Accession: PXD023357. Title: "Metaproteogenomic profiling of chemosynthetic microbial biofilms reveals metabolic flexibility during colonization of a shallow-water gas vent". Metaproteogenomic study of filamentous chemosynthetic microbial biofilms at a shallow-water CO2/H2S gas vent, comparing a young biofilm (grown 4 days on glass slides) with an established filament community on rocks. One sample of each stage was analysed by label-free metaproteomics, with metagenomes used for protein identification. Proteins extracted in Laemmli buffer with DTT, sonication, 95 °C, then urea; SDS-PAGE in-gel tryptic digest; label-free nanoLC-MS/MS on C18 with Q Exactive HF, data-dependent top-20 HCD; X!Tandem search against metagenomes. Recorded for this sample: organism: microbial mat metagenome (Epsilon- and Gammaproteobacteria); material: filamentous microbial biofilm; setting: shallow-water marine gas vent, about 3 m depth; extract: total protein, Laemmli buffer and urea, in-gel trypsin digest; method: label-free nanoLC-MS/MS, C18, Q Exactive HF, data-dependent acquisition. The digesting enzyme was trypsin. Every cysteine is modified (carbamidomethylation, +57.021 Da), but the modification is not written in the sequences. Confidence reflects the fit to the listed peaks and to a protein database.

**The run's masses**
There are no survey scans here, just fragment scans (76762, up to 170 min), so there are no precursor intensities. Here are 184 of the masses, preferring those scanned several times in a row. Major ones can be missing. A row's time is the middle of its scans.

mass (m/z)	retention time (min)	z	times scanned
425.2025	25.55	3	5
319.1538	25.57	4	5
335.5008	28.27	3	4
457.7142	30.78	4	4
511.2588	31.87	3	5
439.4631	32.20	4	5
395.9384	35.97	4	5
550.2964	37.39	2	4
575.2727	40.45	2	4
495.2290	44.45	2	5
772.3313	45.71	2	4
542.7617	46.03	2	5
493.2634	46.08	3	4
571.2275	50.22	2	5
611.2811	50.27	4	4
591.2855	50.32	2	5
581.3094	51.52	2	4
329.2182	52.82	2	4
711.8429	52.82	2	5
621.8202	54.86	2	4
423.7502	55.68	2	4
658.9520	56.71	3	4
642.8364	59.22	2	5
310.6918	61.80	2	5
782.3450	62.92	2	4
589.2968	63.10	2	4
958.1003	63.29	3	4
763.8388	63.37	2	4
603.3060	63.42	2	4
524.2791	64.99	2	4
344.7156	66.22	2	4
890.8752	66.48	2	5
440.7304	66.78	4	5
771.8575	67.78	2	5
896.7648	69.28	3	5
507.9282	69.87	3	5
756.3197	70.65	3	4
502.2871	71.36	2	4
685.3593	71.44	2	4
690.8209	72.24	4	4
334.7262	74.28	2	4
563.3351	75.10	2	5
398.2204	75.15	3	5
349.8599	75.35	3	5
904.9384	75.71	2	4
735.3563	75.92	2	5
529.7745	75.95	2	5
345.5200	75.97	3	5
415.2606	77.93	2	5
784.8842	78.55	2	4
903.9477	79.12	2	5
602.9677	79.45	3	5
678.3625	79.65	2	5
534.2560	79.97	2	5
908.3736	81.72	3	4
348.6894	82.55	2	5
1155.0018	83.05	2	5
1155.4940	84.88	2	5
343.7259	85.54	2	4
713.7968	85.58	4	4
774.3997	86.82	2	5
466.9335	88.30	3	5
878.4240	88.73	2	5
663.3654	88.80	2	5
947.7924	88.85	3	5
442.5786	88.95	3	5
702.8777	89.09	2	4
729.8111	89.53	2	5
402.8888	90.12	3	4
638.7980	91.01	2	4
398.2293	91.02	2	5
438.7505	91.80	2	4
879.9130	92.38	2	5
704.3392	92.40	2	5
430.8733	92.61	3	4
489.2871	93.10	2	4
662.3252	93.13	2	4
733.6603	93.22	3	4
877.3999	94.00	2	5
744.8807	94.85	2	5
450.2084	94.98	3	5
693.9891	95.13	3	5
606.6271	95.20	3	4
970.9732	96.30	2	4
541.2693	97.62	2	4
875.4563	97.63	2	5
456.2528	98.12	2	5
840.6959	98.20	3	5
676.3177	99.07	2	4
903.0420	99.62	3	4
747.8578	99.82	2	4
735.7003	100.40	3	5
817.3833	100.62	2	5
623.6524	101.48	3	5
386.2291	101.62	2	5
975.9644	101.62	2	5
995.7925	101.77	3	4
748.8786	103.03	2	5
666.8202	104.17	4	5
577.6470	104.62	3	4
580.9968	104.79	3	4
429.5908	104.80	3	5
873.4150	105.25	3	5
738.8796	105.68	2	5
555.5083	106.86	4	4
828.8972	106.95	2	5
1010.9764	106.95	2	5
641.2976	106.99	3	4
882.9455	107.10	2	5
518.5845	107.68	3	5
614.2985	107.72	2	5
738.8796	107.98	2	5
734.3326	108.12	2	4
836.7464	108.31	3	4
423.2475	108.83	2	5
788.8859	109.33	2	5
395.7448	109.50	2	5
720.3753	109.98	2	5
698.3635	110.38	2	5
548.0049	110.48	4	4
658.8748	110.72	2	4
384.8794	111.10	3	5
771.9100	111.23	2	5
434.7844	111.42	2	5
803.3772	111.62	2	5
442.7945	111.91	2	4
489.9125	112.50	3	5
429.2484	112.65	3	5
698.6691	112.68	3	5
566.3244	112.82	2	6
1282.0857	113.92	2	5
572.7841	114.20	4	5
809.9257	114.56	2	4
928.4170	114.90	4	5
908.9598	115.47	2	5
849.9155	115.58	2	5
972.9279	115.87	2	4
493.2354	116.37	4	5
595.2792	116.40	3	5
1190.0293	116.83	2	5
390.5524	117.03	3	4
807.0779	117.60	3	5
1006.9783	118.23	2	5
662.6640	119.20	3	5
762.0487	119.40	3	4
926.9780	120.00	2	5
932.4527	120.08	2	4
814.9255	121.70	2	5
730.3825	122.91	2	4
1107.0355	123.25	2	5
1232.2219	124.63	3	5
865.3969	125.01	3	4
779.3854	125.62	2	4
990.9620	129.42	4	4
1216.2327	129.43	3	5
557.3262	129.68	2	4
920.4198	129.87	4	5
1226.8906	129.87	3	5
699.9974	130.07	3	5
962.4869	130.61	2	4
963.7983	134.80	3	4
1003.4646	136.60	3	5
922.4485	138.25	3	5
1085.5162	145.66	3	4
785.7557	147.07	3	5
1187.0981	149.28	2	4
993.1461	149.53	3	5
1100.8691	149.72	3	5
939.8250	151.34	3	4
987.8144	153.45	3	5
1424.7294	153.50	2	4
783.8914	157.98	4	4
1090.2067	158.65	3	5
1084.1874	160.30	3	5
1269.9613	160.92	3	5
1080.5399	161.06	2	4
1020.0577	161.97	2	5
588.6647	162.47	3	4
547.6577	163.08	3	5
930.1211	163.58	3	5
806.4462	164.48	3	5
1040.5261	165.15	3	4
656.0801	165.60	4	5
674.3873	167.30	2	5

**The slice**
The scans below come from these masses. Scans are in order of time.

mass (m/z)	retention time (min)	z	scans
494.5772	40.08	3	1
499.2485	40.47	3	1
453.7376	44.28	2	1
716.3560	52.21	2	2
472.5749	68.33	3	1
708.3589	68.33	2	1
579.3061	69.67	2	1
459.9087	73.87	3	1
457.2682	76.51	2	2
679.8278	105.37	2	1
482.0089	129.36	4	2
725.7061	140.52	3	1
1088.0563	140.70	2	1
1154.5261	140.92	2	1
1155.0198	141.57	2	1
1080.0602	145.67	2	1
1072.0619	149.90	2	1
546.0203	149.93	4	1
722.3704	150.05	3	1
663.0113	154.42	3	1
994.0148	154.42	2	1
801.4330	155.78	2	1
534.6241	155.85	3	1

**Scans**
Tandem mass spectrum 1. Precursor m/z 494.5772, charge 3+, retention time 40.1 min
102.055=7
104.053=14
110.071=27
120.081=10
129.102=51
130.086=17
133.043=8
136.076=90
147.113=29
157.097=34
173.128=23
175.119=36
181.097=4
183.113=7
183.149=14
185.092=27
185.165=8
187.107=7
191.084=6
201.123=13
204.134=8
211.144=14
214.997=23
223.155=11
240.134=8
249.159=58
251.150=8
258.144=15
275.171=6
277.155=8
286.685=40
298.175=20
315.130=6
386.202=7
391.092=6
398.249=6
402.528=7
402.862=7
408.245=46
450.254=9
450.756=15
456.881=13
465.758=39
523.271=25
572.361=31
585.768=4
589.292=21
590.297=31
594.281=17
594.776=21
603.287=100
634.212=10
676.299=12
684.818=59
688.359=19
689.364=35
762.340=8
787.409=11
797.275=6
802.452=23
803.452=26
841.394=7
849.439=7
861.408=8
Leading candidate: LYCDDKDGAIRR
P(correct): 98%
Annotated peaks: Imm-C(cam) (133.043) | Imm-Y (136.076) | y1+ (175.119) | a2+ (249.159) | b2+ (277.155) | y5++ (286.685) | int(CDD) (391.092) | int(GAIR) (398.249) | y10+++ (402.528) | y10+++ isotope (402.862) | y7++ (408.245) | y11+++ (456.881) | y8++ (465.758) | y9++ (523.271) | y5+ (572.361) | y10-H2O++ (594.281) | y10-NH3++ (594.776) | y10++ (603.287) | y11-NH3++ (676.299) | y11++ (684.818)

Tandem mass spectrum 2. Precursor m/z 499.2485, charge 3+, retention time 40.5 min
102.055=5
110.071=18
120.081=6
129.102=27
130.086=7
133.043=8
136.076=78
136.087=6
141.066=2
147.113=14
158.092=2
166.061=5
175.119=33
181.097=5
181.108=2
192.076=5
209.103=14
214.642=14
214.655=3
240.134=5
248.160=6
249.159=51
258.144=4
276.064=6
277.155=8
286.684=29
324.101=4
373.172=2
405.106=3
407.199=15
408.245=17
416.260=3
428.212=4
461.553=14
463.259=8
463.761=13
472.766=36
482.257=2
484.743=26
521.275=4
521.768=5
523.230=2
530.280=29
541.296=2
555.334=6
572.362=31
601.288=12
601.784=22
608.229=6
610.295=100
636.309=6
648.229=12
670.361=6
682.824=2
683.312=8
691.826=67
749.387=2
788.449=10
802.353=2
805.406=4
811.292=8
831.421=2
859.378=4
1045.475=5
Leading candidate: unknown

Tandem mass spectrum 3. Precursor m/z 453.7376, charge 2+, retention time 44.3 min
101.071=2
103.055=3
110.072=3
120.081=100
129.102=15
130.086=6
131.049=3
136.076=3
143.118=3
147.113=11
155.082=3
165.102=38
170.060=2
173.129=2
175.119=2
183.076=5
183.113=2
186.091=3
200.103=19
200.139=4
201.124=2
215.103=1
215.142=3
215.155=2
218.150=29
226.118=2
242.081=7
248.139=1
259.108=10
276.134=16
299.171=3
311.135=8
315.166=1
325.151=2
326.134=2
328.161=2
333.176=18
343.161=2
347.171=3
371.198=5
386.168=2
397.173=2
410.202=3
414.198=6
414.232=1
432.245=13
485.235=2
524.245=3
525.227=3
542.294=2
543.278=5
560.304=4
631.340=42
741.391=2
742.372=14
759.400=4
Leading candidate: FQAQVDAK
P(correct): 99%
Annotated peaks: Imm-Q (101.071) | Imm-F (120.081) | y1-H2O+ (129.102) | y1-NH3+ (130.086) | y1+ (147.113) | int(QA) (200.103) | y2-H2O+ (200.139) | y2-NH3+ (201.124) | int(VD) (215.103) | y2+ (218.150) | a2+ (248.139) | b2-NH3+ (259.108) | b2+ (276.134) | int(AQV) (299.171) | y3-H2O+ (315.166) | int(QAQ) (328.161) | y3+ (333.176) | int(QVD) (343.161) | b3+ (347.171) | y7-H2O++ (371.198) | int(AQVD) (414.198) | y4-H2O+ (414.232) | y4+ (432.245) | y5-H2O+ (542.294) | y5-NH3+ (543.278) | y5+ (560.304) | y6+ (631.340) | y7-H2O+ (741.391) | y7-NH3+ (742.372) | y7+ (759.400)

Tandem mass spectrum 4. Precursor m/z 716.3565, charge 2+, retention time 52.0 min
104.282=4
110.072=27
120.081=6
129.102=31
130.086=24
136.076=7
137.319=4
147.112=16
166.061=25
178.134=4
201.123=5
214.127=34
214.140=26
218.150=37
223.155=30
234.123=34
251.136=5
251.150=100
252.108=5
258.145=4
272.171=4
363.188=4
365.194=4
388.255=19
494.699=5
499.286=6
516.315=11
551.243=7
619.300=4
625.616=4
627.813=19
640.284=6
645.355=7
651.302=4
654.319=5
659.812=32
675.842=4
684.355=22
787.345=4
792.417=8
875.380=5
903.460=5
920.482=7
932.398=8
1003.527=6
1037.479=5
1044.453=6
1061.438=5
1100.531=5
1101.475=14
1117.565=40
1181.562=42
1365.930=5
Leading candidate: LHNM[+15.9949]QFEQGIAK
P(correct): 99%
Annotated peaks: Imm-H (110.072) | Imm-F (120.081) | y1-H2O+ (129.102) | y1-NH3+ (130.086) | y1+ (147.112) | y2-NH3+ (201.123) | y2+ (218.150) | a2+ (223.155) | b2+ (251.150) | int(HN) (252.108) | b3+ (365.194) | y4+ (388.255) | y5-NH3+ (499.286) | y5+ (516.315) | b9++ (551.243) | y11-CH4SO++ (627.813) | b5+ (640.284) | y6+ (645.355) | y11-NH3++ (651.302) | y11++ (659.812) | parent-CH4SO++ (684.355) | b6+ (787.345) | y7+ (792.417) | y8-NH3+ (903.460) | y8+ (920.482) | b9-CH4SO+ (1037.479) | b8+ (1044.453) | b9+ (1101.475) | y10-CH4SO+ (1117.565) | y10+ (1181.562)

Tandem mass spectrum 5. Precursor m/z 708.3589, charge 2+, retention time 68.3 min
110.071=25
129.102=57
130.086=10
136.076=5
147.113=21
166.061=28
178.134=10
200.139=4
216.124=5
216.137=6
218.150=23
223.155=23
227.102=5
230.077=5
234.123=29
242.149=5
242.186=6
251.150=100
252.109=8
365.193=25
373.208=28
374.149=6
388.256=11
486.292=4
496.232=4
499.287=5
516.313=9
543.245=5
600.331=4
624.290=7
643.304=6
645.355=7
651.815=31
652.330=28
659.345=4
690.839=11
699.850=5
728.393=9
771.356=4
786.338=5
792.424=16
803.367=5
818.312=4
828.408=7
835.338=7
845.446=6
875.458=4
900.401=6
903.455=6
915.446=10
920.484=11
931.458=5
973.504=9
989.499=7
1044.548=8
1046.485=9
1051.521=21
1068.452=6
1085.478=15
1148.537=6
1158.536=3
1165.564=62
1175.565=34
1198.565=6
Compared with scan 4, the neutral mass is about 16.00 Da lighter. The peaks in common include scan 4's b3+, y1+, y2+, y4+, y5+, y6+, y7+ and y8+. Moved by the same mass, divided by the ion's charge: scan 4's b5+ to 624.290, b6+ to 771.356, b9+ to 1085.478, b9++ to 543.245, y10+ to 1165.564.
Leading candidate: LHNMQFEQGIAK
P(correct): 99%
Annotated peaks: Imm-H (110.071) | y1-H2O+ (129.102) | y1-NH3+ (130.086) | y1+ (147.113) | y2-H2O+ (200.139) | y2+ (218.150) | a2+ (223.155) | int(GIA) (242.149) | b2+ (251.150) | int(HN) (252.109) | b3+ (365.193) | int(NMQ) (374.149) | y4+ (388.256) | b4+ (496.232) | y5-NH3+ (499.287) | y5+ (516.313) | b9++ (543.245) | b5+ (624.290) | y11-NH3++ (643.304) | y6+ (645.355) | y11++ (651.815) | parent-NH3++ (699.850) | b6+ (771.356) | y7+ (792.424) | b7+ (900.401) | y8-NH3+ (903.455) | y8+ (920.484) | y9+ (1051.521) | b9-NH3+ (1068.452) | b9+ (1085.478) | y10-NH3+ (1148.537) | y10+ (1165.564) | b10+ (1198.565)

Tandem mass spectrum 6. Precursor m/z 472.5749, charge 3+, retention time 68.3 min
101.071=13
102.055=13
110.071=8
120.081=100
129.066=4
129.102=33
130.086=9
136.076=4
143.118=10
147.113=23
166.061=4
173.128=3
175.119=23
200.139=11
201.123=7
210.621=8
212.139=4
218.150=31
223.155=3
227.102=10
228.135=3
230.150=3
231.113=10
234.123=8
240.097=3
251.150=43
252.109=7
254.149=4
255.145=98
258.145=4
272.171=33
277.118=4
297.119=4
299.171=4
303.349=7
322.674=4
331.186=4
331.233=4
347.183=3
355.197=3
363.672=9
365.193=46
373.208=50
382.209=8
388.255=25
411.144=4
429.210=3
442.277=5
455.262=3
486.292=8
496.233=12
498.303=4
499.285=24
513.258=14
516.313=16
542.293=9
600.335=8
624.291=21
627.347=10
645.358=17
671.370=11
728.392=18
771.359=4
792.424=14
Same neutral mass as scan 5, in a different charge state and at about the same time. Shared peaks include that scan's b5+, b6+, y1+, y2+, y4+, y5+, y6+ and y7+.
Leading candidate: LHNMQFEQGIAK
P(correct): 99%
Annotated peaks: Imm-Q (101.071) | Imm-E (102.055) | Imm-H (110.071) | Imm-F (120.081) | y1-H2O+ (129.102) | y1-NH3+ (130.086) | y1+ (147.113) | y2-H2O+ (200.139) | y2-NH3+ (201.123) | y2+ (218.150) | a2+ (223.155) | b2+ (251.150) | int(HN) (252.109) | int(FE) (277.118) | int(QGI) (299.171) | y3+ (331.233) | b3-H2O+ (347.183) | b3+ (365.193) | y4+ (388.255) | b4+ (496.233) | y5-NH3+ (499.285) | y5+ (516.313) | b5+ (624.291) | y6-H2O+ (627.347) | y6+ (645.358) | b6+ (771.359) | y7+ (792.424)

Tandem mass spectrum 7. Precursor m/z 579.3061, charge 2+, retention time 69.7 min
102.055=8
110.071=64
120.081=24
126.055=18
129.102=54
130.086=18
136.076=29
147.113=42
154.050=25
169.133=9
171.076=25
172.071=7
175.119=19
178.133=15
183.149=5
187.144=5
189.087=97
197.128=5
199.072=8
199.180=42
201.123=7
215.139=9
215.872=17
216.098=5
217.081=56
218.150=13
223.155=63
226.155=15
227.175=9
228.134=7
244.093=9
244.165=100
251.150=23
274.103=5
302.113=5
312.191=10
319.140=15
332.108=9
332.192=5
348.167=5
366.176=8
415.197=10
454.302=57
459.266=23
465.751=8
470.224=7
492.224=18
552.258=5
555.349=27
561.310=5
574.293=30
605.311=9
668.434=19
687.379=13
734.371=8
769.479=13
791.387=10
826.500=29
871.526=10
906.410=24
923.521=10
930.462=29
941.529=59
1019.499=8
Leading candidate: SEDGTLTPLPK
P(correct): 99%
Annotated peaks: Imm-E (102.055) | y1-H2O+ (129.102) | y1-NH3+ (130.086) | y1+ (147.113) | int(TL-CO) (187.144) | a2+ (189.087) | int(TL-H2O) (197.128) | b2-H2O+ (199.072) | int(TL) (215.139) | b2+ (217.081) | y2-H2O+ (226.155) | y2+ (244.165) | int(DGT) (274.103) | int(LTP) (312.191) | b3+ (332.108) | y4+ (454.302) | y5+ (555.349) | y6+ (668.434) | y7+ (769.479) | y8+ (826.500) | y9-H2O+ (923.521) | y9+ (941.529)

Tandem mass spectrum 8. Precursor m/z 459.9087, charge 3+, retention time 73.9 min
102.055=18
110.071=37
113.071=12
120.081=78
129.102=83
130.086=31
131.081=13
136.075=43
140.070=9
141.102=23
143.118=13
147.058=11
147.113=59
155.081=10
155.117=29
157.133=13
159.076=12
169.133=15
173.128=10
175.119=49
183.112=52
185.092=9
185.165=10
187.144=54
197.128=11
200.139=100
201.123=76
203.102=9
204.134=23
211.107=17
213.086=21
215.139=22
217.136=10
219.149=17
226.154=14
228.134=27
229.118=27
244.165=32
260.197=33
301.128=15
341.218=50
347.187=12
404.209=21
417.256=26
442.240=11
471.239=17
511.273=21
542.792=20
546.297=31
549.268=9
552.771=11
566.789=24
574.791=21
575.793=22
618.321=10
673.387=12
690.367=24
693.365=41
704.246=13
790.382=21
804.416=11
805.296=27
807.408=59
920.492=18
Leading candidate: NIETLNFENKR
P(correct): 99%
Annotated peaks: Imm-E (102.055) | Imm-F (120.081) | y1+ (175.119) | a2+ (200.139) | b2-NH3+ (211.107) | b2+ (228.134) | y5++ (347.187) | y6++ (404.209) | y3+ (417.256) | y8++ (511.273) | y4+ (546.297) | y9-H2O++ (566.789) | y9++ (575.793) | y5+ (693.365) | y6-NH3+ (790.382) | y6+ (807.408) | y7+ (920.492)

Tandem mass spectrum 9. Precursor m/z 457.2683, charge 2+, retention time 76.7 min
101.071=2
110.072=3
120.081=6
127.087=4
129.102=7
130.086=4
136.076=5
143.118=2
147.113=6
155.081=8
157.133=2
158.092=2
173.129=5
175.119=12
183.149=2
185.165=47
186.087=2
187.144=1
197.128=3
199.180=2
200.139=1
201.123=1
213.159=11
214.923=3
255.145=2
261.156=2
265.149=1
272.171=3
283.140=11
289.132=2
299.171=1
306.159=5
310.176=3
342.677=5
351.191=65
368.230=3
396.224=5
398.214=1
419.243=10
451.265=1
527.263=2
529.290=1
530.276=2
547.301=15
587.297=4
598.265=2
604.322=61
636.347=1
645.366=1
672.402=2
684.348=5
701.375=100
Leading candidate: VLPGQIMR
P(correct): 95%
Annotated peaks: Imm-Q (101.071) | int(PG-CO) (127.087) | int(PG) (155.081) | y1-NH3+ (158.092) | y1+ (175.119) | a2+ (185.165) | int(GQ) (186.087) | b2+ (213.159) | int(PGQ) (283.140) | y2-NH3+ (289.132) | int(GQI) (299.171) | y2+ (306.159) | y6-NH3++ (342.677) | y6++ (351.191) | int(LPGQ) (396.224) | y3+ (419.243) | int(PGQIM) (527.263) | y4-H2O+ (529.290) | y4-NH3+ (530.276) | y4+ (547.301) | y5-NH3+ (587.297) | y5+ (604.322) | y6-NH3+ (684.348) | y6+ (701.375)

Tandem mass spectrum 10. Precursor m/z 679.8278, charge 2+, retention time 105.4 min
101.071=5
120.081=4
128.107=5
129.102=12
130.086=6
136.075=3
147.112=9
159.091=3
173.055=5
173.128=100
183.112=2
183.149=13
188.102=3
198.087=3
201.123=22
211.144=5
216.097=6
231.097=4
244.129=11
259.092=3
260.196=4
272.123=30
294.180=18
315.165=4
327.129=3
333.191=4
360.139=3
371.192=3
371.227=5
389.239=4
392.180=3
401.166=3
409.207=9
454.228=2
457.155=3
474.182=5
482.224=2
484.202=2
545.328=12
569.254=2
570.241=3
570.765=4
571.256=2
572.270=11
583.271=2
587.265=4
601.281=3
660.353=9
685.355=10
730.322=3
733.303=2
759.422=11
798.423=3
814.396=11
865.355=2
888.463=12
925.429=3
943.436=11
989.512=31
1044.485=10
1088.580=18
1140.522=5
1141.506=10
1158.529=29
Leading candidate: TVNTEELYDFK
P(correct): 99%
Annotated peaks: Imm-F (120.081) | y1-H2O+ (129.102) | y1-NH3+ (130.086) | Imm-Y (136.075) | y1+ (147.112) | a2+ (173.128) | b2-H2O+ (183.112) | int(NT-CO) (188.102) | int(NT-H2O) (198.087) | b2+ (201.123) | int(NT) (216.097) | int(TE) (231.097) | int(EE) (259.092) | y2+ (294.180) | b3+ (315.165) | int(TEE) (360.139) | y3-NH3+ (392.180) | y3+ (409.207) | int(NTEE) (474.182) | y9-H2O++ (570.765) | y9-NH3++ (571.256) | y4+ (572.270) | y5+ (685.355) | y6+ (814.396) | y7-H2O+ (925.429) | y7+ (943.436) | y8+ (1044.485) | y9-H2O+ (1140.522) | y9-NH3+ (1141.506) | y9+ (1158.529)

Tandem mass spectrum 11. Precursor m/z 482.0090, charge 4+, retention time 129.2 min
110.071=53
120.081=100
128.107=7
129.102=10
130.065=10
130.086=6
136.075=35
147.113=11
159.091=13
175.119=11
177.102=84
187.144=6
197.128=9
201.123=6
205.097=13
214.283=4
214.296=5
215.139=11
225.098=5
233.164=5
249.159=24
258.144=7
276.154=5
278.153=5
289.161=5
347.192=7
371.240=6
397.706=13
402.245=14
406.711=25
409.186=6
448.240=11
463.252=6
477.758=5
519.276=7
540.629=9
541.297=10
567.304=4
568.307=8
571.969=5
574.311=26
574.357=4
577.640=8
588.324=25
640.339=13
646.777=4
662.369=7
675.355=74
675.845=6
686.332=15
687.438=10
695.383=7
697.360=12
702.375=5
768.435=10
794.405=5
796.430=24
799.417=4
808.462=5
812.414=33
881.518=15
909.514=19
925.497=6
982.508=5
Leading candidate: GFTLRPGDGVIHSWLNR
P(correct): 99%
Annotated peaks: Imm-H (110.071) | Imm-F (120.081) | Imm-W (159.091) | y1+ (175.119) | a2+ (177.102) | int(TL-CO) (187.144) | int(TL-H2O) (197.128) | b2+ (205.097) | int(TL) (215.139) | int(HS) (225.098) | a3+ (278.153) | y2+ (289.161) | int(TLR) (371.240) | y6-H2O++ (397.706) | y3+ (402.245) | y6++ (406.711) | y7++ (463.252) | y14+++ (540.629) | y9++ (541.297) | y15+++ (574.311) | y4+ (588.324) | y5+ (675.355) | y12++ (675.845) | y6-H2O+ (794.405) | y6+ (812.414) | y7+ (925.497) | b10-H2O+ (982.508)

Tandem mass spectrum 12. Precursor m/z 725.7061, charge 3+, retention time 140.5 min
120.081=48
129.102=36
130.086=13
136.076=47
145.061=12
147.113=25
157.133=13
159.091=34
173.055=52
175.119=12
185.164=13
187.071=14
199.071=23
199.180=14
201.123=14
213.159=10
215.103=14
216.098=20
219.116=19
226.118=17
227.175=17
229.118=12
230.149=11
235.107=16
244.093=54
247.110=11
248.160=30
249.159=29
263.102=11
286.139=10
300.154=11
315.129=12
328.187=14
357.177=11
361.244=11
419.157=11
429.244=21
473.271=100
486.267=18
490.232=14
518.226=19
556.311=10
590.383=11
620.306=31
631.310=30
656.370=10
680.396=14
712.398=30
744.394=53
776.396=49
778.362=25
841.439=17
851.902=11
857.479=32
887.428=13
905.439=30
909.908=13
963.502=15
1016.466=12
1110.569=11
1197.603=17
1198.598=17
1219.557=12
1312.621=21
Leading candidate: M[+15.9949]VDGVLLLVDAQEGVM[+15.9949]PQTK
P(correct): 99%
Annotated peaks: y1-H2O+ (129.102) | y1-NH3+ (130.086) | y1+ (147.113) | a2+ (219.116) | y2-H2O+ (230.149) | b2+ (247.110) | y2+ (248.160) | int(VDA) (286.139) | int(DAQ) (315.129) | int(LVD) (328.187) | b4+ (419.157) | y4+ (473.271) | a5+ (490.232) | b5+ (518.226) | y5-CH4SO+ (556.311) | y5+ (620.306) | b6+ (631.310) | b7-CH4SO+ (680.396) | y7-CH4SO+ (712.398) | b7+ (744.394) | y7+ (776.396) | y8-CH4SO+ (841.439) | b8+ (857.479) | y8-H2O+ (887.428) | y8+ (905.439) | y9-NH3+ (1016.466) | y11+ (1219.557)

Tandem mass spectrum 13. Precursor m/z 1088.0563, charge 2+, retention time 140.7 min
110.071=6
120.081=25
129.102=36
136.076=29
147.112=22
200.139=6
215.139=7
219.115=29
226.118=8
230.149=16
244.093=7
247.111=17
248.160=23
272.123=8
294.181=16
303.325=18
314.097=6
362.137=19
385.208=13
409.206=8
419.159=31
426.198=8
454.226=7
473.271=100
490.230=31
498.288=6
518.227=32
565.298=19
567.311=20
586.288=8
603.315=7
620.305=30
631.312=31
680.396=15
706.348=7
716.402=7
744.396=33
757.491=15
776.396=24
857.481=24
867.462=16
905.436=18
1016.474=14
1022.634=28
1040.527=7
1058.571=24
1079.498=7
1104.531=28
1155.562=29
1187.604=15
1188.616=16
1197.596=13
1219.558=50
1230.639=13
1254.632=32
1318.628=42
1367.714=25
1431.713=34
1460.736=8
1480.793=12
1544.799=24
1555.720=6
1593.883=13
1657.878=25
Same neutral mass as scan 12, at another charge and at about the same time. The peaks in common include that scan's b8+, y1+, y2+, y4+, y5+, y7+, y8+ and y11+.
Leading candidate: M[+15.9949]VDGVLLLVDAQEGVM[+15.9949]PQTK
P(correct): 99%
Annotated peaks: y1-H2O+ (129.102) | y1+ (147.112) | a2+ (219.115) | int(PQ) (226.118) | y2-H2O+ (230.149) | b2+ (247.111) | y2+ (248.160) | int(VDG) (272.123) | b3+ (362.137) | int(DGVL) (385.208) | b4+ (419.159) | b5-CH4SO+ (454.226) | y4+ (473.271) | a5+ (490.230) | b5+ (518.227) | b6-CH4SO+ (567.311) | a6+ (603.315) | y5+ (620.305) | b6+ (631.312) | b7-CH4SO+ (680.396) | a7+ (716.402) | b7+ (744.396) | y7+ (776.396) | b8+ (857.481) | y8+ (905.436) | y9-NH3+ (1016.474) | y10+ (1104.531) | y11-CH4SO+ (1155.562) | y11+ (1219.558) | y12-CH4SO+ (1254.632) | y12+ (1318.628) | y13-CH4SO+ (1367.714) | y13+ (1431.713) | y14-CH4SO+ (1480.793) | y14+ (1544.799) | y15-CH4SO+ (1593.883) | y15+ (1657.878)

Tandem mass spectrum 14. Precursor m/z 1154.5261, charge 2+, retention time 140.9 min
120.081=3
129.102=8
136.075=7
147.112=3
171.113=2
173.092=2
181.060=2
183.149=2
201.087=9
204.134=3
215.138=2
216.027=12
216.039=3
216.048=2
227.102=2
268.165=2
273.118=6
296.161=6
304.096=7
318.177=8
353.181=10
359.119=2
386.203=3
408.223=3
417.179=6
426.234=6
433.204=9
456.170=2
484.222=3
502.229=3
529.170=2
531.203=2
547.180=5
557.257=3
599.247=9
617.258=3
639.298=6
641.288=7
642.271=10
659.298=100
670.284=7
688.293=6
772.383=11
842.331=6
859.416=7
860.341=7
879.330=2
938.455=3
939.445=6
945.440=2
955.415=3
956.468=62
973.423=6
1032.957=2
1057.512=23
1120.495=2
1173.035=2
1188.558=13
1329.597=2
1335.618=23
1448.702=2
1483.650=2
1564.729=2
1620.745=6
Leading candidate: EALGMDAGDIFMTP[+15.9949]ALPEDNGK
P(correct): 99%
Annotated peaks: Imm-F (120.081) | y1-H2O+ (129.102) | y1+ (147.112) | int(LG) (171.113) | a2+ (173.092) | b2+ (201.087) | y2+ (204.134) | int(PE) (227.102) | b3-H2O+ (296.161) | int(GMD) (304.096) | y3+ (318.177) | b4-H2O+ (353.181) | int(EDN) (359.119) | int(LGMD) (417.179) | y4+ (433.204) | int(PEDN) (456.170) | b5-H2O+ (484.222) | b5+ (502.229) | b6-H2O+ (599.247) | b6+ (617.258) | int(P[+15.9949]ALPED) (639.298) | y6-H2O+ (641.288) | y6-NH3+ (642.271) | y6+ (659.298) | b7-H2O+ (670.284) | b7+ (688.293) | y7+ (772.383) | b9-H2O+ (842.331) | b9+ (860.341) | y9-H2O+ (938.455) | y9-NH3+ (939.445) | b10-H2O+ (955.415) | y9+ (956.468) | b10+ (973.423) | y10+ (1057.512) | b11+ (1120.495) | y11+ (1188.558) | y12+ (1335.618) | y13+ (1448.702) | y15+ (1620.745)

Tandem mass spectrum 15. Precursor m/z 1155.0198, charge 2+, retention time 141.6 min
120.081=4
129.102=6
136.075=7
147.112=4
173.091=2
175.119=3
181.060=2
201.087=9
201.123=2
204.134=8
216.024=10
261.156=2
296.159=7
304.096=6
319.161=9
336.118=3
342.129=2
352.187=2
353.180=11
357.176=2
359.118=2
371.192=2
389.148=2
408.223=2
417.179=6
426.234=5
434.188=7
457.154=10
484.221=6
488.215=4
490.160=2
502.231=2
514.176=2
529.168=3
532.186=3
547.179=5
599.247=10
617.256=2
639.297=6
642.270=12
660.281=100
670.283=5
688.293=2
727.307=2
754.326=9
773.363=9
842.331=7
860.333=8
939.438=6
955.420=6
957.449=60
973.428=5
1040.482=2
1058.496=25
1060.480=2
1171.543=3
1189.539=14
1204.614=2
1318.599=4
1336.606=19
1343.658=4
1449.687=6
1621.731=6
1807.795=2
Compared with scan 14, the neutral mass is about 0.99 Da heavier. Shared peaks include that scan's b2+, b5+, b6+, b7+, b9+, b10+, y1+ and y2+. Shifted by that mass: that scan's y3+ to 319.161, y4+ to 434.188, y6+ to 660.281, y7+ to 773.363, y9+ to 957.449.
Leading candidate: EALGMDAGDIFMTP[+15.9949]ALPEDN[+0.9840]GK
P(correct): 99%
Annotated peaks: Imm-F (120.081) | y1-H2O+ (129.102) | y1+ (147.112) | a2+ (173.091) | b2+ (201.087) | y2+ (204.134) | b3-H2O+ (296.159) | int(GMD) (304.096) | y3+ (319.161) | int(PED) (342.129) | b4-H2O+ (353.180) | int(AGDI) (357.176) | int(DAGD) (359.118) | b4+ (371.192) | int(LGMD) (417.179) | y4+ (434.188) | int(PEDN[+0.9840]) (457.154) | b5-H2O+ (484.221) | b5+ (502.231) | int(PEDN[+0.9840]G) (514.176) | b6-H2O+ (599.247) | b6+ (617.256) | int(P[+15.9949]ALPED) (639.297) | y6-H2O+ (642.270) | y6+ (660.281) | b7-H2O+ (670.283) | b7+ (688.293) | b8-H2O+ (727.307) | y7+ (773.363) | b9-H2O+ (842.331) | b9+ (860.333) | y9-H2O+ (939.438) | b10-H2O+ (955.420) | y9+ (957.449) | b10+ (973.428) | y10-H2O+ (1040.482) | y10+ (1058.496) | y11+ (1189.539) | y12-H2O+ (1318.599) | y12+ (1336.606) | y13+ (1449.687) | y15+ (1621.731) | y17+ (1807.795)

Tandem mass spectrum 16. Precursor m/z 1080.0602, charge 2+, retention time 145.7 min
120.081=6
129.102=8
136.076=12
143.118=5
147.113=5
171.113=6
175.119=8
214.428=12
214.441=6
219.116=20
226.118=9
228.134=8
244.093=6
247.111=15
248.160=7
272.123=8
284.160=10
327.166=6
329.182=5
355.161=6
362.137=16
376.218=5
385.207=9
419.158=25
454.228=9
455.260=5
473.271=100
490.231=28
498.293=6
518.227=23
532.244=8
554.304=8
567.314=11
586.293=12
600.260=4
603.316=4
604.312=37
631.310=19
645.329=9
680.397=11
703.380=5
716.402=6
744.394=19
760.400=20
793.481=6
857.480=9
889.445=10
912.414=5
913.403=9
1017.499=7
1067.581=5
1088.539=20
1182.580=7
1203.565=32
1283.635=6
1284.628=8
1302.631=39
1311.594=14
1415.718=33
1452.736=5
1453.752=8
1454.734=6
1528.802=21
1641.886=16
Compared with scan 12, this peptide measures about 15.99 Da lighter. Recurring here: that scan's b4+, b5+, b6+, b7+, b8+, y1+, y2+ and y4+. Moved by the same mass: scan 12's y5+ to 604.312, y7+ to 760.400, y8+ to 889.445, y11+ to 1203.565.
Leading candidate: M[+15.9949]VDGVLLLVDAQEGVMPQTK
P(correct): 99%
Annotated peaks: y1-H2O+ (129.102) | y1+ (147.113) | a2+ (219.116) | int(PQ) (226.118) | b2+ (247.111) | y2+ (248.160) | int(VDG) (272.123) | int(PQT) (327.166) | b4-CH4SO+ (355.161) | b3+ (362.137) | y3+ (376.218) | int(DGVL) (385.207) | b4+ (419.158) | b5-CH4SO+ (454.228) | y4-H2O+ (455.260) | y4+ (473.271) | a5+ (490.231) | b5+ (518.227) | b6-CH4SO+ (567.314) | a6+ (603.316) | y5+ (604.312) | b6+ (631.310) | b7-CH4SO+ (680.397) | y6+ (703.380) | a7+ (716.402) | b7+ (744.394) | y7+ (760.400) | b8-CH4SO+ (793.481) | b8+ (857.480) | y8+ (889.445) | y9+ (1017.499) | y10+ (1088.539) | y11+ (1203.565) | y12-H2O+ (1284.628) | y12+ (1302.631) | y13+ (1415.718) | y14+ (1528.802) | y15+ (1641.886)

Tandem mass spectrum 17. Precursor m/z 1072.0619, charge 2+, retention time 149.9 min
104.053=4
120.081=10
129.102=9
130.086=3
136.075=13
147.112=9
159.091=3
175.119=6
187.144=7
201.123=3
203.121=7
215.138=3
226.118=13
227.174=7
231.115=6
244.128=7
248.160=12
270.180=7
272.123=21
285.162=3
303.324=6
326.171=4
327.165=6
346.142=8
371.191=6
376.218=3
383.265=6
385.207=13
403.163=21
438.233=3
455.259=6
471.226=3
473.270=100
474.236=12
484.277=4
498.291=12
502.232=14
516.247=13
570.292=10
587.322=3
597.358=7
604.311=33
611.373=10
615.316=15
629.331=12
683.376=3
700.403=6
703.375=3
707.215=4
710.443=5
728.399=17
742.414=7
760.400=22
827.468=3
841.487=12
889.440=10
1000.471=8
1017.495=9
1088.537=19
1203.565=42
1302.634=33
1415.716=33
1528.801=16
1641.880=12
Compared with scan 16, this peptide measures about 16.00 Da lighter. Shared peaks include scan 16's y8+, y9+, y10+, y11+, y12+, y13+, y14+ and y15+. Shifted by that mass: that scan's b2+ to 231.115, b3+ to 346.142, b4+ to 403.163, b5+ to 502.232, b6+ to 615.316.
Leading candidate: MVDGVLLLVDAQEGVMPQTK
P(correct): 99%
Annotated peaks: Imm-M (104.053) | y1-H2O+ (129.102) | y1-NH3+ (130.086) | y1+ (147.112) | a2+ (203.121) | int(PQ) (226.118) | int(LL) (227.174) | b2+ (231.115) | y2+ (248.160) | int(GVL) (270.180) | int(VDG) (272.123) | int(PQT) (327.165) | b3+ (346.142) | int(VDGV) (371.191) | y3+ (376.218) | int(GVLL) (383.265) | int(DGVL) (385.207) | b4+ (403.163) | y4-H2O+ (455.259) | y4+ (473.270) | a5+ (474.236) | b5+ (502.232) | a6+ (587.322) | y5+ (604.311) | b6+ (615.316) | a7+ (700.403) | y6+ (703.375) | b7+ (728.399) | y7+ (760.400) | b8+ (841.487) | y8+ (889.440) | y9-NH3+ (1000.471) | y9+ (1017.495) | y10+ (1088.537) | y11+ (1203.565) | y12+ (1302.634) | y13+ (1415.716) | y14+ (1528.801) | y15+ (1641.880)

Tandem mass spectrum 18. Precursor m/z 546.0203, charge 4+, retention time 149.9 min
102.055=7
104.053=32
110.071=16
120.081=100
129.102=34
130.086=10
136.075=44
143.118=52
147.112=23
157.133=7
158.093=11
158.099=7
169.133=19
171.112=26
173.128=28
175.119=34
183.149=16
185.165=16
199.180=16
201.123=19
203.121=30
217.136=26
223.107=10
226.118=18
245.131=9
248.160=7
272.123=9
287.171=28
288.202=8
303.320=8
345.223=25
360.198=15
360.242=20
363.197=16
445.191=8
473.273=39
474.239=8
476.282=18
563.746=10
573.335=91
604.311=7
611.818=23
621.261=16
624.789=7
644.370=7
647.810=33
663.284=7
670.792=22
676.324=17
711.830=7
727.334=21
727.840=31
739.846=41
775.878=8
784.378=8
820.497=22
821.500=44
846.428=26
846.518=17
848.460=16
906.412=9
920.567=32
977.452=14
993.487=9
Leading candidate: MVDGVLLLVDAQEGVMPQTK and a calcium ion in place of two protons (+37.947 Da), position not fixed by the fragments
P(correct): 40%
Annotated peaks: Imm-M (104.053) | y1-H2O+ (129.102) | y1-NH3+ (130.086) | y1+ (147.112) | a2+ (203.121) | y2+ (248.160) | y4+ (473.273) | y10++ (563.746) | y5+ (604.311) | y11++ (621.261) | y12++ (670.792) | y13++ (727.334) | y13++ isotope (727.840)

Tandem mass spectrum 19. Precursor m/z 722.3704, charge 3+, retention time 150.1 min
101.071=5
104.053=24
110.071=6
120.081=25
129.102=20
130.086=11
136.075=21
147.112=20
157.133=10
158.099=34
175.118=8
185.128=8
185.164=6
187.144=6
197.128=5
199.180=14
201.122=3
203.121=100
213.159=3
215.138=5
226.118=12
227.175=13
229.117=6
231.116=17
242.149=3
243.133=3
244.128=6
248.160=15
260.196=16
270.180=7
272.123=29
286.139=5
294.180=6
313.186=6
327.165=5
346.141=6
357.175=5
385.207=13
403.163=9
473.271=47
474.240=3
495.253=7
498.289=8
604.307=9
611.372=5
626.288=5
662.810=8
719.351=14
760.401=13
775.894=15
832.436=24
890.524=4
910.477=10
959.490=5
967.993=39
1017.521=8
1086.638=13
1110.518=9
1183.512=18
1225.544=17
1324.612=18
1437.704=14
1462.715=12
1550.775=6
Against scan 17, the neutral mass is about 21.98 Da heavier. Shared peaks include scan 17's b2+, b3+, b4+, y1+, y2+, y4+, y5+ and y7+. Moved by the same mass: scan 17's y10+ to 1110.518, y11+ to 1225.544, y12+ to 1324.612, y13+ to 1437.704, y14+ to 1550.775.
Leading candidate: MVDGVLLLVDAQEGVMPQTK and a sodium ion in place of a proton (+21.982 Da), position not fixed by the fragments
P(correct): 90%
Annotated peaks: Imm-Q (101.071) | Imm-M (104.053) | y1-H2O+ (129.102) | y1-NH3+ (130.086) | y1+ (147.112) | int(VL-CO) (185.164) | int(LL-CO) (199.180) | a2+ (203.121) | int(VL) (213.159) | int(PQ) (226.118) | int(LL) (227.175) | b2+ (231.116) | y2+ (248.160) | int(GVL) (270.180) | int(VDG) (272.123) | int(VDA) (286.139) | int(PQT) (327.165) | b3+ (346.141) | int(DGVL) (385.207) | b4+ (403.163) | y4+ (473.271) | y5+ (604.307) | y12++ (662.810) | y13++ (719.351) | y7+ (760.401) | y14++ (775.894) | y15++ (832.436) | y17++ (910.477) | y18++ (967.993) | y19++ (1017.521) | y10+ (1110.518) | y11+ (1225.544) | y12+ (1324.612) | y13+ (1437.704) | b14+ (1462.715) | y14+ (1550.775)

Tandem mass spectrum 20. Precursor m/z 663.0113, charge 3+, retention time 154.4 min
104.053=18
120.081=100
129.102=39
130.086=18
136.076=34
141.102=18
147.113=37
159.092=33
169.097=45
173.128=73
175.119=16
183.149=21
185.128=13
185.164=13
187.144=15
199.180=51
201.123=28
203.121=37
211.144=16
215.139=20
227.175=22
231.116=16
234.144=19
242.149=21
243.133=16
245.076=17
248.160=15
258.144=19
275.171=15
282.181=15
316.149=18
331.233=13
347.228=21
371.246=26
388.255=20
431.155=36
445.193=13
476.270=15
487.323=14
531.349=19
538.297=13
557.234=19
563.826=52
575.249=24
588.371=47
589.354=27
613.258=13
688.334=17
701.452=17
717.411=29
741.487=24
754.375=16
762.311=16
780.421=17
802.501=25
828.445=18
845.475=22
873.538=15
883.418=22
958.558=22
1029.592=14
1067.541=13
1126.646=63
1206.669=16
Leading candidate: no peptide assigned

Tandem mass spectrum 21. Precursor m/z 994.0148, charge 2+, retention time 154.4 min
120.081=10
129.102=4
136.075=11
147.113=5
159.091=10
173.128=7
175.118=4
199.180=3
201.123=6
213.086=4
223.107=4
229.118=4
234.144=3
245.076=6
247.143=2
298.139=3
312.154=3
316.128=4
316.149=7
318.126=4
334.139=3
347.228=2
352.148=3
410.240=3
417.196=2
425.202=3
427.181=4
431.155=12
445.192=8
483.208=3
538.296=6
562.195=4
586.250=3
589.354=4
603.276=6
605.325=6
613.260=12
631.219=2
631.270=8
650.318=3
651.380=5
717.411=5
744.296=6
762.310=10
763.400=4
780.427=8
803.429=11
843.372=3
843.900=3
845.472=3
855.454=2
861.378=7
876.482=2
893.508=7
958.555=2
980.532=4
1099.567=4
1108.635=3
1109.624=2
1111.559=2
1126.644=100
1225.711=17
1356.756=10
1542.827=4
Leading candidate: no confident match

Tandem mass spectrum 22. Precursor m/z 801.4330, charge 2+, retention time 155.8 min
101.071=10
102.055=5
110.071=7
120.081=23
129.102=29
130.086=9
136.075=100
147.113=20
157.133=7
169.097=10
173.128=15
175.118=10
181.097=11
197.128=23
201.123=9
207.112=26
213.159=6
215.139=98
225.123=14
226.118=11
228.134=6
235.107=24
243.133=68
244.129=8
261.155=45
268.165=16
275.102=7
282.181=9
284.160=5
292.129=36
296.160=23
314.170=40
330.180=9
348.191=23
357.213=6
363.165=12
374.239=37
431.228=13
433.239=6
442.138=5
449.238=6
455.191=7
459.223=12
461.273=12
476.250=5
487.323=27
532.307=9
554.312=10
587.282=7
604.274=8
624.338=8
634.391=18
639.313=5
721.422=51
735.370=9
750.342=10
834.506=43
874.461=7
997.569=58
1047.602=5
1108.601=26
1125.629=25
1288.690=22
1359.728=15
Leading candidate: ELAYQYLSFLLNK
P(correct): 99%
Annotated peaks: Imm-Q (101.071) | a1+ (102.055) | Imm-F (120.081) | y1-H2O+ (129.102) | y1-NH3+ (130.086) | Imm-Y (136.075) | y1+ (147.113) | int(LS-CO) (173.128) | int(LS) (201.123) | int(AY-CO) (207.112) | a2+ (215.139) | b2-H2O+ (225.123) | int(LN) (228.134) | int(AY) (235.107) | b2+ (243.133) | y2-NH3+ (244.129) | y2+ (261.155) | int(YQ) (292.129) | b3-H2O+ (296.160) | b3+ (314.170) | int(LAY) (348.191) | y3-NH3+ (357.213) | int(AYQ) (363.165) | y3+ (374.239) | int(YQY) (455.191) | b4-H2O+ (459.223) | int(LSFL) (461.273) | int(LAYQ) (476.250) | y4+ (487.323) | y9-H2O++ (554.312) | b5-H2O+ (587.282) | y5+ (634.391) | y6+ (721.422) | b6-H2O+ (750.342) | y7+ (834.506) | y8+ (997.569) | y9-NH3+ (1108.601) | y9+ (1125.629) | y10+ (1288.690) | y11+ (1359.728)

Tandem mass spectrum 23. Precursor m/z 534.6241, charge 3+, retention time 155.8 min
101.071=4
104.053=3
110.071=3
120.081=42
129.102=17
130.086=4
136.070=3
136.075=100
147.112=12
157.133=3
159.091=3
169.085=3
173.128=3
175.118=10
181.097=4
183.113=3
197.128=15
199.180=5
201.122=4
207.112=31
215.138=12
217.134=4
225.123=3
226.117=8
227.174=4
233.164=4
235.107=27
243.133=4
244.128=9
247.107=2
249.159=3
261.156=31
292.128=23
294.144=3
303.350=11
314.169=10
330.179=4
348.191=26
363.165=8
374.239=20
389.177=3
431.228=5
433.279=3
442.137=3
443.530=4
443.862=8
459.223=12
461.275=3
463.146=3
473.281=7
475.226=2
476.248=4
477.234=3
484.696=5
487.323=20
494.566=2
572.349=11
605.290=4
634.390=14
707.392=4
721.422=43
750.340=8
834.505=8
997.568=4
The same neutral mass as scan 22, at another charge and at about the same time. The peaks in common include scan 22's y1+, y2+, y3+, y4+, y5+, y6+, y7+ and y8+.
Leading candidate: ELAYQYLSFLLNK
P(correct): 99%
Annotated peaks: Imm-Q (101.071) | Imm-F (120.081) | y1-H2O+ (129.102) | y1-NH3+ (130.086) | Imm-Y (136.075) | y1+ (147.112) | int(LS-CO) (173.128) | int(LS-H2O) (183.113) | int(LL-CO) (199.180) | int(LS) (201.122) | int(AY-CO) (207.112) | a2+ (215.138) | b2-H2O+ (225.123) | int(LL) (227.174) | int(AY) (235.107) | b2+ (243.133) | y2-NH3+ (244.128) | y2+ (261.156) | int(YQ) (292.128) | b3+ (314.169) | int(LAY) (348.191) | int(AYQ) (363.165) | y3+ (374.239) | b4-H2O+ (459.223) | int(LSFL) (461.275) | int(LAYQ) (476.248) | b4+ (477.234) | y4+ (487.323) | b5+ (605.290) | y5+ (634.390) | y6+ (721.422) | b6-H2O+ (750.340) | y7+ (834.505) | y8+ (997.568)

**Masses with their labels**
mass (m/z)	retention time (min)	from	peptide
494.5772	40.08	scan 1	LYCDDKDGAIRR
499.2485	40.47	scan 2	unlabelled
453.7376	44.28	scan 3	FQAQVDAK
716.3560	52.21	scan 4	LHNM[+15.9949]QFEQGIAK
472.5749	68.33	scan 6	LHNMQFEQGIAK
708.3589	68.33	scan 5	LHNMQFEQGIAK
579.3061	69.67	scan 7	SEDGTLTPLPK
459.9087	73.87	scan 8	NIETLNFENKR
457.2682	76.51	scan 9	VLPGQIMR
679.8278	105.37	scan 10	TVNTEELYDFK
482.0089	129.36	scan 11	GFTLRPGDGVIHSWLNR
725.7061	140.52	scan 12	M[+15.9949]VDGVLLLVDAQEGVM[+15.9949]PQTK
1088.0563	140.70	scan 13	M[+15.9949]VDGVLLLVDAQEGVM[+15.9949]PQTK
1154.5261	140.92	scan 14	EALGMDAGDIFMTP[+15.9949]ALPEDNGK
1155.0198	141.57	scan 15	EALGMDAGDIFMTP[+15.9949]ALPEDN[+0.9840]GK
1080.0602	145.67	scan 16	M[+15.9949]VDGVLLLVDAQEGVMPQTK
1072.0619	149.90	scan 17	MVDGVLLLVDAQEGVMPQTK
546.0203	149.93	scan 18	MVDGVLLLVDAQEGVMPQTK with a calcium ion in place of two protons (+37.947 Da); the site is not settled (only a guess)
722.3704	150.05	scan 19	MVDGVLLLVDAQEGVMPQTK and a sodium ion in place of a proton (+21.982 Da), position not fixed by the fragments
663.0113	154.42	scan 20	unlabelled
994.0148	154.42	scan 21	unlabelled
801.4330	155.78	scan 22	ELAYQYLSFLLNK
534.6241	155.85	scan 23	ELAYQYLSFLLNK